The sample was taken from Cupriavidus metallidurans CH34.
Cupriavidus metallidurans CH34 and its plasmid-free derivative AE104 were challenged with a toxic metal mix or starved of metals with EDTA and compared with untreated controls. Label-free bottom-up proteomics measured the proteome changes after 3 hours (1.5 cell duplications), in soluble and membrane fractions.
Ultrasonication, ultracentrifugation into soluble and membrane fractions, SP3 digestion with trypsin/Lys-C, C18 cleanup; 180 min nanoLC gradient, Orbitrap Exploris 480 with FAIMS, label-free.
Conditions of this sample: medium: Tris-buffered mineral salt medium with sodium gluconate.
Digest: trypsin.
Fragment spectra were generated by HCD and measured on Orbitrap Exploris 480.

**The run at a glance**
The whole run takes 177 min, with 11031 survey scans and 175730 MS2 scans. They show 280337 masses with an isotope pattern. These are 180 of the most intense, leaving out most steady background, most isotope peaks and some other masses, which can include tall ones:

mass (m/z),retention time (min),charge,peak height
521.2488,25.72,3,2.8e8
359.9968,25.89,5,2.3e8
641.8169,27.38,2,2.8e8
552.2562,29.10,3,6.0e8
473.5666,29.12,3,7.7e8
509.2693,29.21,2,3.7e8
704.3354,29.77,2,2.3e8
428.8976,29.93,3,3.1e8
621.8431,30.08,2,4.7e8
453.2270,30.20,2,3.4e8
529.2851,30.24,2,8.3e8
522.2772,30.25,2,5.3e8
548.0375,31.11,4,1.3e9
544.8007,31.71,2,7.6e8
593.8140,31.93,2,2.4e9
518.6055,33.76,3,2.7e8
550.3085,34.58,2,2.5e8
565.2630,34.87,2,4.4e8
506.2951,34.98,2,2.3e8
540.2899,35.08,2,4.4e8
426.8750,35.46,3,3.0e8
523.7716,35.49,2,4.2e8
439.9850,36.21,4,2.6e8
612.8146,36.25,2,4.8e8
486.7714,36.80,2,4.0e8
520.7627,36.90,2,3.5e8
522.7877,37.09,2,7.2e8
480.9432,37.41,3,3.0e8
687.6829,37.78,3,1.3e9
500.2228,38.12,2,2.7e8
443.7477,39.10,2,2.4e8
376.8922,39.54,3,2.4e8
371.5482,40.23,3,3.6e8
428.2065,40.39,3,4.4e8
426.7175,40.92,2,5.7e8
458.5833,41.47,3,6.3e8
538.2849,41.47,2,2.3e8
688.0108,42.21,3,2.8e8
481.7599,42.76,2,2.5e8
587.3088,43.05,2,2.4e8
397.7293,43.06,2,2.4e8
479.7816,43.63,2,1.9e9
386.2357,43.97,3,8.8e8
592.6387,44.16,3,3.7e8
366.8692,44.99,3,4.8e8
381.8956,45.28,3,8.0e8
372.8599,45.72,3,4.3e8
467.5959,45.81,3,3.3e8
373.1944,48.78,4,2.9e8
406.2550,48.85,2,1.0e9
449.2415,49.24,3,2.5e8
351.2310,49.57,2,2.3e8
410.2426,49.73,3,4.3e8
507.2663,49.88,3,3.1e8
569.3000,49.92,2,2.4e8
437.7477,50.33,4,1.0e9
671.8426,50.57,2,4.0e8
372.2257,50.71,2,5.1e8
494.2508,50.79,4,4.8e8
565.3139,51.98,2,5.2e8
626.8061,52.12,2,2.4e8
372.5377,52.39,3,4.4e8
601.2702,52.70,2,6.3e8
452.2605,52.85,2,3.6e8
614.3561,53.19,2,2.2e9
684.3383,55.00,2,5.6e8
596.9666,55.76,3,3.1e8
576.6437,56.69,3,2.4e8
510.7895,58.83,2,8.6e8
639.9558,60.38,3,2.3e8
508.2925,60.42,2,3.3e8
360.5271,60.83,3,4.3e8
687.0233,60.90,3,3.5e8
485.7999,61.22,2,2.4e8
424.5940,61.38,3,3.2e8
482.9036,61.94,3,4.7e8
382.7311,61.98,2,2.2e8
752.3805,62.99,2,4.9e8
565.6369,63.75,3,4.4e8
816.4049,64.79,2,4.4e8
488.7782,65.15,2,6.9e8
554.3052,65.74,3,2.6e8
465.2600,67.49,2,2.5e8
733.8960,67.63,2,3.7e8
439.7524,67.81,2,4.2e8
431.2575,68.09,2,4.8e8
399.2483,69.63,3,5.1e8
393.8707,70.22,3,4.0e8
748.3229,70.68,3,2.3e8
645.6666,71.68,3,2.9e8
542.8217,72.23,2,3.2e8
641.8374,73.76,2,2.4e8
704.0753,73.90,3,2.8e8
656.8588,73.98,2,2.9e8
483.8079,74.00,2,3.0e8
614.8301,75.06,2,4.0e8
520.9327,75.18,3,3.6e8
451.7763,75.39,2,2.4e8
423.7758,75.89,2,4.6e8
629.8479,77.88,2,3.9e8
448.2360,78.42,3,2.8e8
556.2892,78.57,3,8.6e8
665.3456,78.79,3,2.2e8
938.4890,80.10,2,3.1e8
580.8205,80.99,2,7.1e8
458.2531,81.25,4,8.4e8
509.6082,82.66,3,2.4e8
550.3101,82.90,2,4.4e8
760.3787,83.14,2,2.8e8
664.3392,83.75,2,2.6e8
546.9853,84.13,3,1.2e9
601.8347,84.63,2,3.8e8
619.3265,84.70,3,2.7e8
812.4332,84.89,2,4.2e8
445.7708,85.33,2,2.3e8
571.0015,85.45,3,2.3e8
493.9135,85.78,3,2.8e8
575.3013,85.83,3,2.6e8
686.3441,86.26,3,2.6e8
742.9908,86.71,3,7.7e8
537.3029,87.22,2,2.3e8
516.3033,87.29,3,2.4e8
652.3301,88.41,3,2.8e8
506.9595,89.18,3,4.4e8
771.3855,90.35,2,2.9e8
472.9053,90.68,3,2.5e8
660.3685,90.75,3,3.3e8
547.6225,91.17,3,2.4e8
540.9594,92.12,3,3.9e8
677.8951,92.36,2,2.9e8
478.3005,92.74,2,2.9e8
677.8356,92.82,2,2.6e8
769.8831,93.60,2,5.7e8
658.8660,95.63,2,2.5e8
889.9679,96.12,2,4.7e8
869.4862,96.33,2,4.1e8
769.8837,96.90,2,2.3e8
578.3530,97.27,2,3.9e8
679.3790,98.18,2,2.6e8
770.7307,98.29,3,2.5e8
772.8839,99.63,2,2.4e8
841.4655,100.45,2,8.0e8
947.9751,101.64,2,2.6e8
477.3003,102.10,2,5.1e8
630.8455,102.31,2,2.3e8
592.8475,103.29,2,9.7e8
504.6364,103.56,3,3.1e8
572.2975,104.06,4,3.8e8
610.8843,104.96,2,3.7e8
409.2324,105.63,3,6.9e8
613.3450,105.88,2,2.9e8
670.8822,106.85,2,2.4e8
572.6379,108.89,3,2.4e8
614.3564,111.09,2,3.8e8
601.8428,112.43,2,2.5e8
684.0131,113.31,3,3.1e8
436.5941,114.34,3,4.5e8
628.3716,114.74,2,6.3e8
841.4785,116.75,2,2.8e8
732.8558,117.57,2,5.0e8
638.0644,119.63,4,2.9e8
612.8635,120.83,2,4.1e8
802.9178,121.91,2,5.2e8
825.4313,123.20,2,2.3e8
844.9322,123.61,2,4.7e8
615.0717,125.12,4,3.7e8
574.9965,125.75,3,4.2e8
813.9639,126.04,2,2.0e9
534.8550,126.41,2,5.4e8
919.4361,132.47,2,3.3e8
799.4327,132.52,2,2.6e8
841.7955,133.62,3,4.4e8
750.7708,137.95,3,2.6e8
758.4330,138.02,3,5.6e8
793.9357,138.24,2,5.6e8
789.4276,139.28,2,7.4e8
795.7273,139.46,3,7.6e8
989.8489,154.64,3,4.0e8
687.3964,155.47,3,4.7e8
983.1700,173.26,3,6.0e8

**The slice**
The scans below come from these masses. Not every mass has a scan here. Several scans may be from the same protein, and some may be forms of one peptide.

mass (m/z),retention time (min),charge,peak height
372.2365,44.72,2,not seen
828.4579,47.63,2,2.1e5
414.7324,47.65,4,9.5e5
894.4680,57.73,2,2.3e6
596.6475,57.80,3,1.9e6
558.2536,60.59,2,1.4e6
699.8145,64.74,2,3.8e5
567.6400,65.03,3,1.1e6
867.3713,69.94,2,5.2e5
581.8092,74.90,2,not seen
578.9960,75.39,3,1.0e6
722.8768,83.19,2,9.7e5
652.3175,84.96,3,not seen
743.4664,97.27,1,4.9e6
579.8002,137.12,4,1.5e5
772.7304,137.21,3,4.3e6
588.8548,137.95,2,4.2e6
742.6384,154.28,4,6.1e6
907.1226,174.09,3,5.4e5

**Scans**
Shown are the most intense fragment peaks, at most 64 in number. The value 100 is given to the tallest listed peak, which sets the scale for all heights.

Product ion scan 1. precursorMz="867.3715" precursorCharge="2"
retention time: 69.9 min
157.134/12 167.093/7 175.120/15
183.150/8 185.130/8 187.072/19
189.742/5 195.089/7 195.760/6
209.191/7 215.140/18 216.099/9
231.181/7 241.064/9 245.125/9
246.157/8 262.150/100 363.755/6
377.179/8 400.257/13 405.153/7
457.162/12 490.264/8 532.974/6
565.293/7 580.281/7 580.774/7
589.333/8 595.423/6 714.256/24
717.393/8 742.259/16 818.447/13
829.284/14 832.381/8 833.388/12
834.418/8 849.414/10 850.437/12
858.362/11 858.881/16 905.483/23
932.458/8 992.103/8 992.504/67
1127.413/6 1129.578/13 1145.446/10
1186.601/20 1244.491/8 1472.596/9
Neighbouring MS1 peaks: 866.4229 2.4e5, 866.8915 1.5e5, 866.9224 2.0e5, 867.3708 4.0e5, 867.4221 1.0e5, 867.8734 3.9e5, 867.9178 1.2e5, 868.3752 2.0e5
Matched peaks:
| m/z | ion |
|---|---|
| 175.120 | y1 +R |
| 262.150 | y2 +S |
| 377.179 | y3 +D |
| 490.264 | y4 +L |
| 589.333 | y5 +V |
| 717.393 | y6 +Q |
| 818.447 | y7 +T |
| 905.483 | y8 +S |
| 992.504 | y9 +S |
| 1129.578 | y10 +H |
| 565.293 | y10(2+) |
| 1186.601 | y11 +G |
| 241.064 | b2 +C[Pyro-carbamidomethyl]P |
| 742.259 | b6 |
| 829.284 | b7 +S |
| 1244.491 | b11 |
| 1472.596 | b13 +LD |
| 245.125 | y2-17 |
| 1127.413 | b10-18 |
| 714.256 | a6 |
| 858.362 | p-18(2+) |
| 167.093 | int GH-28 |
| 195.089 | int GH |
ID: C[Pyro-carbamidomethyl]PFC[Carbamidomethyl]GHSSTQVLDSR
Probability correct: 0.75

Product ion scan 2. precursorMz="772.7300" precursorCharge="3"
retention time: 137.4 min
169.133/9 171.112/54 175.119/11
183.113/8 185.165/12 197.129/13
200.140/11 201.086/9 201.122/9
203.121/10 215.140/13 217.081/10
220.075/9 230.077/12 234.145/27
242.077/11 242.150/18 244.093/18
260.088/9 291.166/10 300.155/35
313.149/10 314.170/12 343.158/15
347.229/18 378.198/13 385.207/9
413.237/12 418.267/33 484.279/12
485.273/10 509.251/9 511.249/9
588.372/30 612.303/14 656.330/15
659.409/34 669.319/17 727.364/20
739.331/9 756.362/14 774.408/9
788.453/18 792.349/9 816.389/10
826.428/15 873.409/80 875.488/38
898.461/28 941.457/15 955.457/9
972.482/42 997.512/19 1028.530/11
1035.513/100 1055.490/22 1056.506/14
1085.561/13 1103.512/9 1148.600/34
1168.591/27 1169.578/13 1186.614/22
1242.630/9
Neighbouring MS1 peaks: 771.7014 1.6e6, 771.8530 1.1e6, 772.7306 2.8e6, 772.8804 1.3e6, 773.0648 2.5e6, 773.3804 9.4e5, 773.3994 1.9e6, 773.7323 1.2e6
Matched peaks:
| m/z | ion |
|---|---|
| 234.145 | y2 +SK |
| 347.229 | y3 +L |
| 418.267 | y4 +A |
| 588.372 | y6 +GL |
| 659.409 | y7 +A |
| 788.453 | y8 +E |
| 875.488 | y9 +S |
| 1035.513 | y10 +C[Carbamidomethyl] |
| 1148.600 | y11 +I |
| 171.112 | b2 +VA |
| 300.155 | b3 +E |
| 413.237 | b4 +L |
| 484.279 | b5 +A |
| 656.330 | b7 +GD |
| 727.364 | b8 +A |
| 826.428 | b9 +V |
| 941.457 | b10 +D |
| 1055.490 | b11 +N |
| 1168.591 | b12 +L |
| 201.122 | y4-17(2+) |
| 509.251 | y10-18(2+) |
| 201.086 | int AE |
| 217.081 | int SE |
| 230.077 | int DN |
| 242.150 | int LAG |
| 244.093 | int AGD |
| 314.170 | int AEL |
| 385.207 | int AELA |
ID: VAELAGDAVDNLIC[Carbamidomethyl]SEAGLALSK
Probability correct: 0.99
Looks chimeric with: GDSVTLVGFGSFSSGK (2+), giving b3 260.088, y3 291.166, y4 378.198, y6 612.303, y7 669.319, y8 816.389, y9 873.409, y10 972.482, y11 1085.561, y12 1186.614

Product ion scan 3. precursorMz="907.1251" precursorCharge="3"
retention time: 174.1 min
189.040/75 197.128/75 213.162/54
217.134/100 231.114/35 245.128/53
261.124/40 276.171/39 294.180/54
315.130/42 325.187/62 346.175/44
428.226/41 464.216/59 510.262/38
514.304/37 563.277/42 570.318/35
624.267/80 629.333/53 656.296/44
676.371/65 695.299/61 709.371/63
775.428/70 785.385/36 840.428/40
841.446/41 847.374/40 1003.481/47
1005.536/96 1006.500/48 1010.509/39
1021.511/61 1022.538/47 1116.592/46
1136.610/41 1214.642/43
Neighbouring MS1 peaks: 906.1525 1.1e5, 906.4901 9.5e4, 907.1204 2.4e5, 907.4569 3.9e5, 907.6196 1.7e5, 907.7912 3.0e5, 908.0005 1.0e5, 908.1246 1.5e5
Matched peaks:
| m/z | ion |
|---|---|
| 464.216 | y4 |
| 563.277 | y5 +V |
| 676.371 | y6 +I |
| 775.428 | y7 +V |
| 1005.536 | y9 +VM |
| 261.124 | y2-17 |
| 656.296 | b6-17 |
| 1003.481 | b9-17 |
| 346.175 | int PFT |
| 695.299 | int PFTYDA |
ID: FNSPVQIYAPFTYDAVMVIVDAMK
Probability correct: 0.60

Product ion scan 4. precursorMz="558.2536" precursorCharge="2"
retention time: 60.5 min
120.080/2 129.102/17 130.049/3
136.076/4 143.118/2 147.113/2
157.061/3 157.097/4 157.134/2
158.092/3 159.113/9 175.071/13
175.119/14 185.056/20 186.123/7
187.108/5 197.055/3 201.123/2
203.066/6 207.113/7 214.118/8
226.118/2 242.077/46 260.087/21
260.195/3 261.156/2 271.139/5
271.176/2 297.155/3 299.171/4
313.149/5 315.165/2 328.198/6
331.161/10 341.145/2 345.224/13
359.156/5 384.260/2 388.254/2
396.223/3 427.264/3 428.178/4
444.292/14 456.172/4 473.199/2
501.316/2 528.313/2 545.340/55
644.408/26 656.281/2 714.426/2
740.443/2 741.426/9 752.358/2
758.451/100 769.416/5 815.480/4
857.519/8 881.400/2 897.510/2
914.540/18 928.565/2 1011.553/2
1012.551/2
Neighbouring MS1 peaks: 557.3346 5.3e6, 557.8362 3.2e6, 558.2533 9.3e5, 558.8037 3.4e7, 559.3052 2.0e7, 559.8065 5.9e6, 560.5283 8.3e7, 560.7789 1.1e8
Matched peaks:
| m/z | ion |
|---|---|
| 175.119 | y1 +R |
| 752.358 | y6 |
| 881.400 | y7 +E |
| 158.092 | y1-17 |
| 207.113 | a2 |
| 120.080 | immonium F |
ID: SFEDVSEFR
Probability correct: 0.90
Looks chimeric with: DSGVNVTVGLR (2+), giving b2 203.066, b3 260.087, y3 345.224, b4 359.156, y4 444.292, b5 473.199, y5 545.340, y6 644.408, y7 758.451, y8 857.519, y9 914.540

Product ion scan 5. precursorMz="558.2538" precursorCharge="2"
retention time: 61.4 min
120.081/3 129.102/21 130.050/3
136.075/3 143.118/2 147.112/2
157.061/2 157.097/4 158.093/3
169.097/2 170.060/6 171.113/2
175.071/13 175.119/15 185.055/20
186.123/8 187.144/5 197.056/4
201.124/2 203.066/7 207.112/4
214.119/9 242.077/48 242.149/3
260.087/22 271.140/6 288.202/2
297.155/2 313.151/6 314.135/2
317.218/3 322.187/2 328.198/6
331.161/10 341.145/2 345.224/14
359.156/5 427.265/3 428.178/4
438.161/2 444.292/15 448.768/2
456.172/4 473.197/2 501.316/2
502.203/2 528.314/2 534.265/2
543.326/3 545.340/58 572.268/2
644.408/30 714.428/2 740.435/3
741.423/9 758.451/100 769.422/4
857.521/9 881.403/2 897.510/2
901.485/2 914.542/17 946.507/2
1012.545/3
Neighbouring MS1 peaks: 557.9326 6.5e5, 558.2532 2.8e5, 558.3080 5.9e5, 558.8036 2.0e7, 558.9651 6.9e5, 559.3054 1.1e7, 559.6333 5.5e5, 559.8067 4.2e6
Matched peaks:
| m/z | ion |
|---|---|
| 175.119 | y1 +R |
| 322.187 | y2 +F |
| 881.403 | y7 |
| 158.093 | y1-17 |
| 207.112 | a2 |
| 120.081 | immonium F |
ID: SFEDVSEFR
Probability correct: 0.90
Looks chimeric with: DSGVNVTVGLR (2+), giving b2 203.066, b3 260.087, y2 288.202, y3 345.224, b4 359.156, y4 444.292, b5 473.197, y5 545.340, b6 572.268, y6 644.408, y7 758.451, y8 857.521, y9 914.542

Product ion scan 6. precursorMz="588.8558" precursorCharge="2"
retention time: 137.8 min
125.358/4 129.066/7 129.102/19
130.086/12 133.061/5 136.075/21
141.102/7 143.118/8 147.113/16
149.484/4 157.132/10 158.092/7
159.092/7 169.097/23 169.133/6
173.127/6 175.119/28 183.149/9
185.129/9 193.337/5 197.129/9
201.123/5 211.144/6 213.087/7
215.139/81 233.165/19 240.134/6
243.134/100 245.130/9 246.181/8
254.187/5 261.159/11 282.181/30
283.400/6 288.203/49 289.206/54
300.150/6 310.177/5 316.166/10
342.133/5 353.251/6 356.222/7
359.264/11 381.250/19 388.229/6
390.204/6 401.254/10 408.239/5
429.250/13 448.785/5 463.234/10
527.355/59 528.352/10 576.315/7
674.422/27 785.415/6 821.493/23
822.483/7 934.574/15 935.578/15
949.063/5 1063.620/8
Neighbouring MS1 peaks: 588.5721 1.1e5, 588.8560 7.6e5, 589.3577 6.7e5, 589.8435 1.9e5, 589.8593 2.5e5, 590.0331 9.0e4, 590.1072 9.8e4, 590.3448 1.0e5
Matched peaks:
| m/z | ion |
|---|---|
| 147.113 | y1 +K |
| 246.181 | y2 +V |
| 359.264 | y3 +I |
| 527.355 | y5 +PA |
| 674.422 | y6 +F |
| 821.493 | y7 +F |
| 934.574 | y8 +L |
| 1063.620 | y9 +E |
| 243.134 | b2 +IE |
| 356.222 | b3 +L |
| 129.102 | y1-18 |
| 130.086 | y1-17 |
| 215.139 | a2 |
| 282.181 | int PAI |
| 316.166 | int FPA |
| 381.250 | int PAIV |
| 390.204 | int ELF |
| 429.250 | int FPAI |
| 463.234 | int FFPA |
| 935.578 | y8 isotope |
ID: IELFFPAIVK
Probability correct: 0.99

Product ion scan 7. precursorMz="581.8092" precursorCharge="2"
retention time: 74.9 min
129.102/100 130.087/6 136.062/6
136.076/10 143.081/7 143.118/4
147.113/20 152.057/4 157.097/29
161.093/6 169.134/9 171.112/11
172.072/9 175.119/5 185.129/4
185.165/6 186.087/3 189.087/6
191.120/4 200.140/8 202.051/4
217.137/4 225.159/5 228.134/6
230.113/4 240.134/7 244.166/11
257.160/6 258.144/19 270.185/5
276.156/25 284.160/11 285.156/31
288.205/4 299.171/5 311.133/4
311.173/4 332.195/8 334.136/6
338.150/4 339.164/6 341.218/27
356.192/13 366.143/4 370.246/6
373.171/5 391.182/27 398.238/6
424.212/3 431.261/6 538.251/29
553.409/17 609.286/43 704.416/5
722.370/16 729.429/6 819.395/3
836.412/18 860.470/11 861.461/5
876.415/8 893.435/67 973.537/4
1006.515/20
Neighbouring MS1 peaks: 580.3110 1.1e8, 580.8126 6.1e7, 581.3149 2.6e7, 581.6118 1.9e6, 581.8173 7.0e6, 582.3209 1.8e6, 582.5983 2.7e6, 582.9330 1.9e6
Matched peaks:
| m/z | ion |
|---|---|
| 147.113 | y1 +K |
| 276.156 | y2 +E |
| 391.182 | y3 +D |
| 538.251 | y4 +F |
| 609.286 | y5 +A |
| 722.370 | y6 +I |
| 836.412 | y7 +N |
| 893.435 | y8 +G |
| 1006.515 | y9 +I |
| 157.097 | b2 +GV |
| 270.185 | b3 +I |
| 130.087 | y1-17 |
| 258.144 | y2-18 |
| 373.171 | y3-18 |
| 819.395 | y7-17 |
| 876.415 | y8-17 |
| 129.102 | a2 |
| 143.118 | int IG-28 |
| 171.112 | int IG |
| 172.072 | int GN |
| 185.129 | int IA |
| 200.140 | int NI-28 |
| 228.134 | int NI |
| 285.156 | int IGN |
| 299.171 | int NIA |
| 334.136 | int AFD |
| 356.192 | int GNIA |
| 398.238 | int IGNI |
ID: GVIGNIAFDEK
Probability correct: 0.99
Looks chimeric with: STLMNALVGQK (2+), giving b2 189.087, y3 332.195, y4 431.261, y7 729.429, y8 860.470

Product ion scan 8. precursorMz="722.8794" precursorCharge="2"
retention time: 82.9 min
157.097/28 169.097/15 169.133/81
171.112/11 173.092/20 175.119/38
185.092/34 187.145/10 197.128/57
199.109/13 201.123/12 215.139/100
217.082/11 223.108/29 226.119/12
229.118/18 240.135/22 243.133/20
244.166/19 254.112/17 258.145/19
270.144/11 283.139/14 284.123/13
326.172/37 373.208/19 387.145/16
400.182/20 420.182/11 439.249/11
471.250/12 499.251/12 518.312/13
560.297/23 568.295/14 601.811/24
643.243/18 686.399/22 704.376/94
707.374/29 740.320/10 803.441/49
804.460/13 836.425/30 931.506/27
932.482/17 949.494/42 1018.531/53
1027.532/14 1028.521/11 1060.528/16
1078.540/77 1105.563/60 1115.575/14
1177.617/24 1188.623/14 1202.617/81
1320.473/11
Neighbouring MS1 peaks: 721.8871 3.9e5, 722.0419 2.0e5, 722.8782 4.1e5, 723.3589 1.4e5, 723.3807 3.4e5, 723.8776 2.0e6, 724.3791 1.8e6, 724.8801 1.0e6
Matched peaks:
| m/z | ion |
|---|---|
| 175.119 | y1 +R |
| 518.312 | y4 +LVM |
| 704.376 | y6 +GE |
| 803.441 | y7 +V |
| 931.506 | y8 +Q |
| 1018.531 | y9 +S |
| 1105.563 | y10 +S |
| 1202.617 | y11 +P |
| 601.811 | y11(2+) |
| 243.133 | b2 +EI |
| 215.139 | a2 |
| 400.182 | int PSSQ |
| 499.251 | int PSSQV |
ID: EIPSSQVGELVMR
Probability correct: 0.99
Looks chimeric with: ATPVELEFGQVEK (2+), giving b2 173.092, b3 270.144, y6 707.374, y8 949.494, y9 1078.540

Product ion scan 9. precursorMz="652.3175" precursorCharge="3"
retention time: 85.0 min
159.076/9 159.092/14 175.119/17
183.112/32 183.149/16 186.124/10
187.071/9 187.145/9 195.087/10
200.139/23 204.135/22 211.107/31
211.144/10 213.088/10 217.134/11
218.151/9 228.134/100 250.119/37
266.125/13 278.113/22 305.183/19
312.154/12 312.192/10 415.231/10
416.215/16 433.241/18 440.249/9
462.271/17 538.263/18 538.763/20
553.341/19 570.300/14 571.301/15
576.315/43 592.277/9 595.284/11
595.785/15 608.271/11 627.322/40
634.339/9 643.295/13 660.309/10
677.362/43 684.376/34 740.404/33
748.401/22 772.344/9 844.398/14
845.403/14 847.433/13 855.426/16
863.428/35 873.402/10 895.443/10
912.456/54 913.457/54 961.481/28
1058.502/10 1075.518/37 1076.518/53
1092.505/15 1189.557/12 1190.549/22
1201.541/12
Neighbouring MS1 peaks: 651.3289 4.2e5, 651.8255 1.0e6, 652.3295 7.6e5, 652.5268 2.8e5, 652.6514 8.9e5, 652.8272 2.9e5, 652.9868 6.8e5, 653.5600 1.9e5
Matched peaks:
| m/z | ion |
|---|---|
| 218.151 | y2 +AK |
| 183.112 | y3(2+) +F |
| 462.271 | y4 +P |
| 576.315 | y6 +GG |
| 677.362 | y7 +T |
| 748.401 | y8 +A |
| 863.428 | y9 +D |
| 440.249 | b4 |
| 553.341 | b5 +I |
| 684.376 | b6 +M |
| 847.433 | b7 +Y |
| 961.481 | b9 +GG |
| 1092.505 | b10 +M |
| 200.139 | y2-18 |
| 845.403 | y9-18 |
| 1189.557 | b11-18 |
| 278.113 | int YGG |
| 312.154 | int PDV |
ID: KPDVIMYGGMDATGGPFAK
Probability correct: 0.99

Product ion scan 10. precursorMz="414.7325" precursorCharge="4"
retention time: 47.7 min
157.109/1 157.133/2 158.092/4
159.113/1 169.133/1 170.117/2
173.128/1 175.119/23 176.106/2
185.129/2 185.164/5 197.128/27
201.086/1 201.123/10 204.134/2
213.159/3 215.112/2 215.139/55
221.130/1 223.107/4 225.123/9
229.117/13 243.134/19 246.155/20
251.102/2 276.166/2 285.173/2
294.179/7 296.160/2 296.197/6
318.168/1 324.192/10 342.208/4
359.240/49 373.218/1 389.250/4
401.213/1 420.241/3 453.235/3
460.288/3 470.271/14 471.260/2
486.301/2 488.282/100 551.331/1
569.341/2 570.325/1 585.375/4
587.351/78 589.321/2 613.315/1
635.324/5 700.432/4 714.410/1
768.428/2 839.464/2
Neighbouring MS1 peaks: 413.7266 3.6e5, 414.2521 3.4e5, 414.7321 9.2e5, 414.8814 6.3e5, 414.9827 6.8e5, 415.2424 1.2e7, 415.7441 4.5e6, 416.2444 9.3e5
Matched peaks:
| m/z | ion |
|---|---|
| 175.119 | y1 +R |
| 276.166 | y2 +T |
| 389.250 | y3 +I |
| 460.288 | y4 +A |
| 589.321 | y5 +E |
| 768.428 | b7 |
| 839.464 | b8 +A |
| 420.241 | b8(2+) |
| 157.109 | y1-18 |
| 158.092 | y1-17 |
| 551.331 | b5-17 |
ID: KRPVSAEAIDEAITR
Probability correct: 0.90

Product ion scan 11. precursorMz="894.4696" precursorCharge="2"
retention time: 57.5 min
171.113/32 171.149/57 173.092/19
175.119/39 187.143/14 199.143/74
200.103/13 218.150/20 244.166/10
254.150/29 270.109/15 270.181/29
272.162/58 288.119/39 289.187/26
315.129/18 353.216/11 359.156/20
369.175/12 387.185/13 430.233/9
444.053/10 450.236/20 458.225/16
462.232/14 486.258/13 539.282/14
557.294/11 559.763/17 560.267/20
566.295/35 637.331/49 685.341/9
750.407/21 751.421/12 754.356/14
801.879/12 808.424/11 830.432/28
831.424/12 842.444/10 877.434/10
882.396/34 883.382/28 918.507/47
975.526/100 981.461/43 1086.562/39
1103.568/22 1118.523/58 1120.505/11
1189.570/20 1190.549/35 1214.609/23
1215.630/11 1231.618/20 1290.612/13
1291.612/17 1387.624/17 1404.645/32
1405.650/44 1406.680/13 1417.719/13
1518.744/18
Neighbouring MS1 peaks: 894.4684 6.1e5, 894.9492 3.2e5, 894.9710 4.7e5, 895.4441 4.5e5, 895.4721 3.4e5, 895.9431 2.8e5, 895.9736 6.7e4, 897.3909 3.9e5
Matched peaks:
| m/z | ion |
|---|---|
| 218.150 | y2 +AK |
| 289.187 | y3 +A |
| 566.295 | y5 +NY |
| 637.331 | y6 +A |
| 750.407 | y7 +L |
| 918.507 | y9 +PA |
| 975.526 | y10 +G |
| 1103.568 | y11 +Q |
| 1417.719 | y14 +DAQ |
| 1518.744 | y15 +T |
| 199.143 | b2 +VV |
| 270.181 | b3 +A |
| 486.258 | b5 +TD |
| 557.294 | b6 +A |
| 685.341 | b7 +Q |
| 272.162 | y3-17 |
| 1086.562 | y11-17 |
| 1214.609 | y12-17 |
| 353.216 | b4-18 |
| 539.282 | b6-18 |
| 171.149 | a2 |
| 173.092 | int AT |
| 200.103 | int AQ |
| 270.109 | int ATD-18 |
| 288.119 | int ATD |
| 315.129 | int DAQ |
| 359.156 | int ATDA |
| 387.185 | int VATD |
| 462.232 | int LANY |
ID: VVATDAQQGPALANYAAK
Probability correct: 0.99
Looks chimeric with: GITINTAHVEYETANR (2+), giving b2 171.113, y1 175.119, y7 882.396, y8 981.461, y9 1118.523, y11 1290.612, y12 1404.645

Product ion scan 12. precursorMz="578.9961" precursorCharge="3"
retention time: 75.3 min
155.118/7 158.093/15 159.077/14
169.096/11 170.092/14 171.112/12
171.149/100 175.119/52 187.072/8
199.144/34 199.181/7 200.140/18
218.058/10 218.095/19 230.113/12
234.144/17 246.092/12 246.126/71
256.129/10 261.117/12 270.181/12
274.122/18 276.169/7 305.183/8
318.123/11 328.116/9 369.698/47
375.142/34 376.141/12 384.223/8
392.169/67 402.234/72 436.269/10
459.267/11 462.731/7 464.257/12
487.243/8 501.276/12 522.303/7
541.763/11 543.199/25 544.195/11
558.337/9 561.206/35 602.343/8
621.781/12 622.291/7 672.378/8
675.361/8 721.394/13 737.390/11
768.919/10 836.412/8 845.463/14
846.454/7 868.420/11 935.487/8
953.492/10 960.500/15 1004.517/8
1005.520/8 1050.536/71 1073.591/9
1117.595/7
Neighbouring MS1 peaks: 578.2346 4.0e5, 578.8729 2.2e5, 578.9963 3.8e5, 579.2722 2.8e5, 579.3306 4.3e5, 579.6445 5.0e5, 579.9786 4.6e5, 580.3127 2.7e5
Matched peaks:
| m/z | ion |
|---|---|
| 234.144 | y2 +SK |
| 305.183 | y3 +A |
| 402.234 | y4 +P |
| 602.343 | y6 +SI |
| 845.463 | y9 +SGV |
| 960.500 | y10 +N[Deamidated] |
| 1073.591 | y11 +L |
| 768.919 | y16(2+) |
| 199.144 | b2 +VV |
| 270.181 | b3 +A |
| 384.223 | y4-18 |
| 675.361 | y14-17(2+) |
| 171.149 | a2 |
| 256.129 | int PAS |
ID: VVAVVGHLN[Deamidated]SGVSIPASK
Probability correct: 0.95

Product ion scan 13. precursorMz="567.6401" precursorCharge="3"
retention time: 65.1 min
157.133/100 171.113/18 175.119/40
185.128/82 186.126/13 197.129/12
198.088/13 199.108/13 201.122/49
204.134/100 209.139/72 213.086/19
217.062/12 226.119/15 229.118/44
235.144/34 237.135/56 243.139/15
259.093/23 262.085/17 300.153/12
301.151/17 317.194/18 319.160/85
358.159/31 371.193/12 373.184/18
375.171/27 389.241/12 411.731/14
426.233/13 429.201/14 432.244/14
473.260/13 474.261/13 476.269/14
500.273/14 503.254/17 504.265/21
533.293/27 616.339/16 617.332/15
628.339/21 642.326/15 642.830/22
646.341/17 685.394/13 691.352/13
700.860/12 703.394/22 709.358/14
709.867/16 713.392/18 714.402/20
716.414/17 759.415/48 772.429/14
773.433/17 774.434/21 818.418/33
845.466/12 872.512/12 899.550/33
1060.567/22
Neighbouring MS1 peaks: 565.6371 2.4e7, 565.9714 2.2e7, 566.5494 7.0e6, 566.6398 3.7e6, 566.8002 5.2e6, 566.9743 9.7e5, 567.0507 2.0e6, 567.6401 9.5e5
Matched peaks:
| m/z | ion |
|---|---|
| 204.134 | y2 +GK |
| 319.160 | y3 +N[Deamidated] |
| 432.244 | y4 +I |
| 533.293 | y5 +T |
| 703.394 | y7 +GL |
| 818.418 | y8 +D |
| 1060.567 | y10 +NK |
| 709.358 | y13(2+) +EEV |
| 185.128 | b2 +LA |
| 301.151 | y3-18 |
| 685.394 | y7-18 |
| 157.133 | a2 |
| 300.153 | int AVE |
| 358.159 | int VEE |
ID: LAVEEVNKDGLTIN[Deamidated]GK
Probability correct: 0.99

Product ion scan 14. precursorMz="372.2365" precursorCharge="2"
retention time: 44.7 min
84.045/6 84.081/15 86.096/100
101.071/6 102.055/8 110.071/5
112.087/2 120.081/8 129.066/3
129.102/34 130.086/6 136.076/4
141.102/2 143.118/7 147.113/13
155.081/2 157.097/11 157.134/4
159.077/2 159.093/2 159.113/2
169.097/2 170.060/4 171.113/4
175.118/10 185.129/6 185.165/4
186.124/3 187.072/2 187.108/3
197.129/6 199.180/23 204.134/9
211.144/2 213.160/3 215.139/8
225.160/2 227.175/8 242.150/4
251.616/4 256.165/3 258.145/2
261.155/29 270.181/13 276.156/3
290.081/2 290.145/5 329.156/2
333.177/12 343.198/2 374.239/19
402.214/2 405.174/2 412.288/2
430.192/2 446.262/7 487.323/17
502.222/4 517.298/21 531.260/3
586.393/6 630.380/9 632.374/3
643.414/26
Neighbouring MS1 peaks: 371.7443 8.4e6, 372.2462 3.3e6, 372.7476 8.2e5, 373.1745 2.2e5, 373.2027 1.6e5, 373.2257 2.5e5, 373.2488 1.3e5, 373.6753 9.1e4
Matched peaks:
| m/z | ion |
|---|---|
| 147.113 | y1 +K |
| 276.156 | y2 +E |
| 333.177 | y3 +G |
| 446.262 | y4 +L |
| 517.298 | y5 +A |
| 630.380 | y6 +L |
| 227.175 | b2 +LL |
| 129.102 | y1-18 |
| 130.086 | y1-17 |
| 258.145 | y2-18 |
| 199.180 | a2 |
| 242.150 | int ALG |
| 84.045 | immonium E-18 |
| 84.081 | immonium K-17 |
| 86.096 | immonium L/I |
| 102.055 | immonium E |
ID: LLALGEK
Probability correct: 0.99
Looks chimeric with: VGVLLGGK (2+), giving b2 157.097, y2 204.134, b3 256.165, y3 261.155, y4 374.239, y5 487.323, y6 586.393, y7 643.414

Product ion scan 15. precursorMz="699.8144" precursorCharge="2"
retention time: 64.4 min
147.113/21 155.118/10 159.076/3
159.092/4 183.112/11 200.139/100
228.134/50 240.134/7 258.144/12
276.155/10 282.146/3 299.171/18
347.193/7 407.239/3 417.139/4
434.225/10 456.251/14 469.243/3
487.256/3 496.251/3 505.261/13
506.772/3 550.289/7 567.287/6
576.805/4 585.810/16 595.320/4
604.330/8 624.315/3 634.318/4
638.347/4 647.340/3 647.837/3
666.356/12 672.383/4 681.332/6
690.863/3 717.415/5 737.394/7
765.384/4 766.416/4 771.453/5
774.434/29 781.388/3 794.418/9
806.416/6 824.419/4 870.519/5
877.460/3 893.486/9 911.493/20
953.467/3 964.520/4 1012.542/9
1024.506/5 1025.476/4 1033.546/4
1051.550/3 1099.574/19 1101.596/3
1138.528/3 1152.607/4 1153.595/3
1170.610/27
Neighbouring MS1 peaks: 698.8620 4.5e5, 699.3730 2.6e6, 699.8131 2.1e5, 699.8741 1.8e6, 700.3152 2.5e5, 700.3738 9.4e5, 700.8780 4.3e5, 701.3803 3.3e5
Matched peaks:
| m/z | ion |
|---|---|
| 634.318 | y6 |
| 781.388 | y7 +F |
| 1138.528 | y10 +LDE |
ID: EMLDEFSSSTPR
Probability correct: 0.90

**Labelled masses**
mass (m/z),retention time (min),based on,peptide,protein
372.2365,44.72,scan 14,LLALGEK,nrdR
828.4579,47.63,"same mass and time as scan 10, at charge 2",KRPVSAEAIDEAITR,nrdR
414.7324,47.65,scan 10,KRPVSAEAIDEAITR,nrdR
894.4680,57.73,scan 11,VVATDAQQGPALANYAAK,livK2
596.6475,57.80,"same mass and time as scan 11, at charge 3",VVATDAQQGPALANYAAK,livK2
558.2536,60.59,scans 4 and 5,SFEDVSEFR,nrdR
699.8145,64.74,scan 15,EMLDEFSSSTPR,nrdR
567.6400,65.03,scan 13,LAVEEVNKDGLTIN[Deamidated]GK,livK2
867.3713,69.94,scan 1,C[Pyro-carbamidomethyl]PFC[Carbamidomethyl]GHSSTQVLDSR (uncertain),"nrdR, if the peptide is right"
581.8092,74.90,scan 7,GVIGNIAFDEK,livK2
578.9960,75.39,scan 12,VVAVVGHLN[Deamidated]SGVSIPASK,livK2
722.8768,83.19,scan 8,EIPSSQVGELVMR,nrdR
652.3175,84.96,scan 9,KPDVIMYGGMDATGGPFAK,livK2
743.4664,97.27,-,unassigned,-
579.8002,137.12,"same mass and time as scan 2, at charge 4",VAELAGDAVDNLIC[Carbamidomethyl]SEAGLALSK,livK2
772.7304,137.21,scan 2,VAELAGDAVDNLIC[Carbamidomethyl]SEAGLALSK,livK2
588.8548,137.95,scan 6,IELFFPAIVK,nrdR
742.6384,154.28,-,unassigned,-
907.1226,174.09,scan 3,FNSPVQIYAPFTYDAVMVIVDAMK (uncertain),"livK2, if the peptide is right"

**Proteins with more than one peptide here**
- Scans 2, 7, 9, 11, 12 and 13: 6 peptides of ABC-type transporter, periplasmic component: HAAT family (livK2, Q1LJD6). These scans cover residues 76-91, 121-138, 168-185, 244-262, 284-306 and 365-375 of its 401 residues. Scan 3 may belong here too.
- Scans 4, 5, 6, 8, 10, 14 and 15: 6 peptides of Transcriptional repressor NrdR (nrdR, Q1LJX2). These scans cover residues 44-53, 76-90, 95-114 and 133-153 of its 155 residues. Scan 1 may belong here too.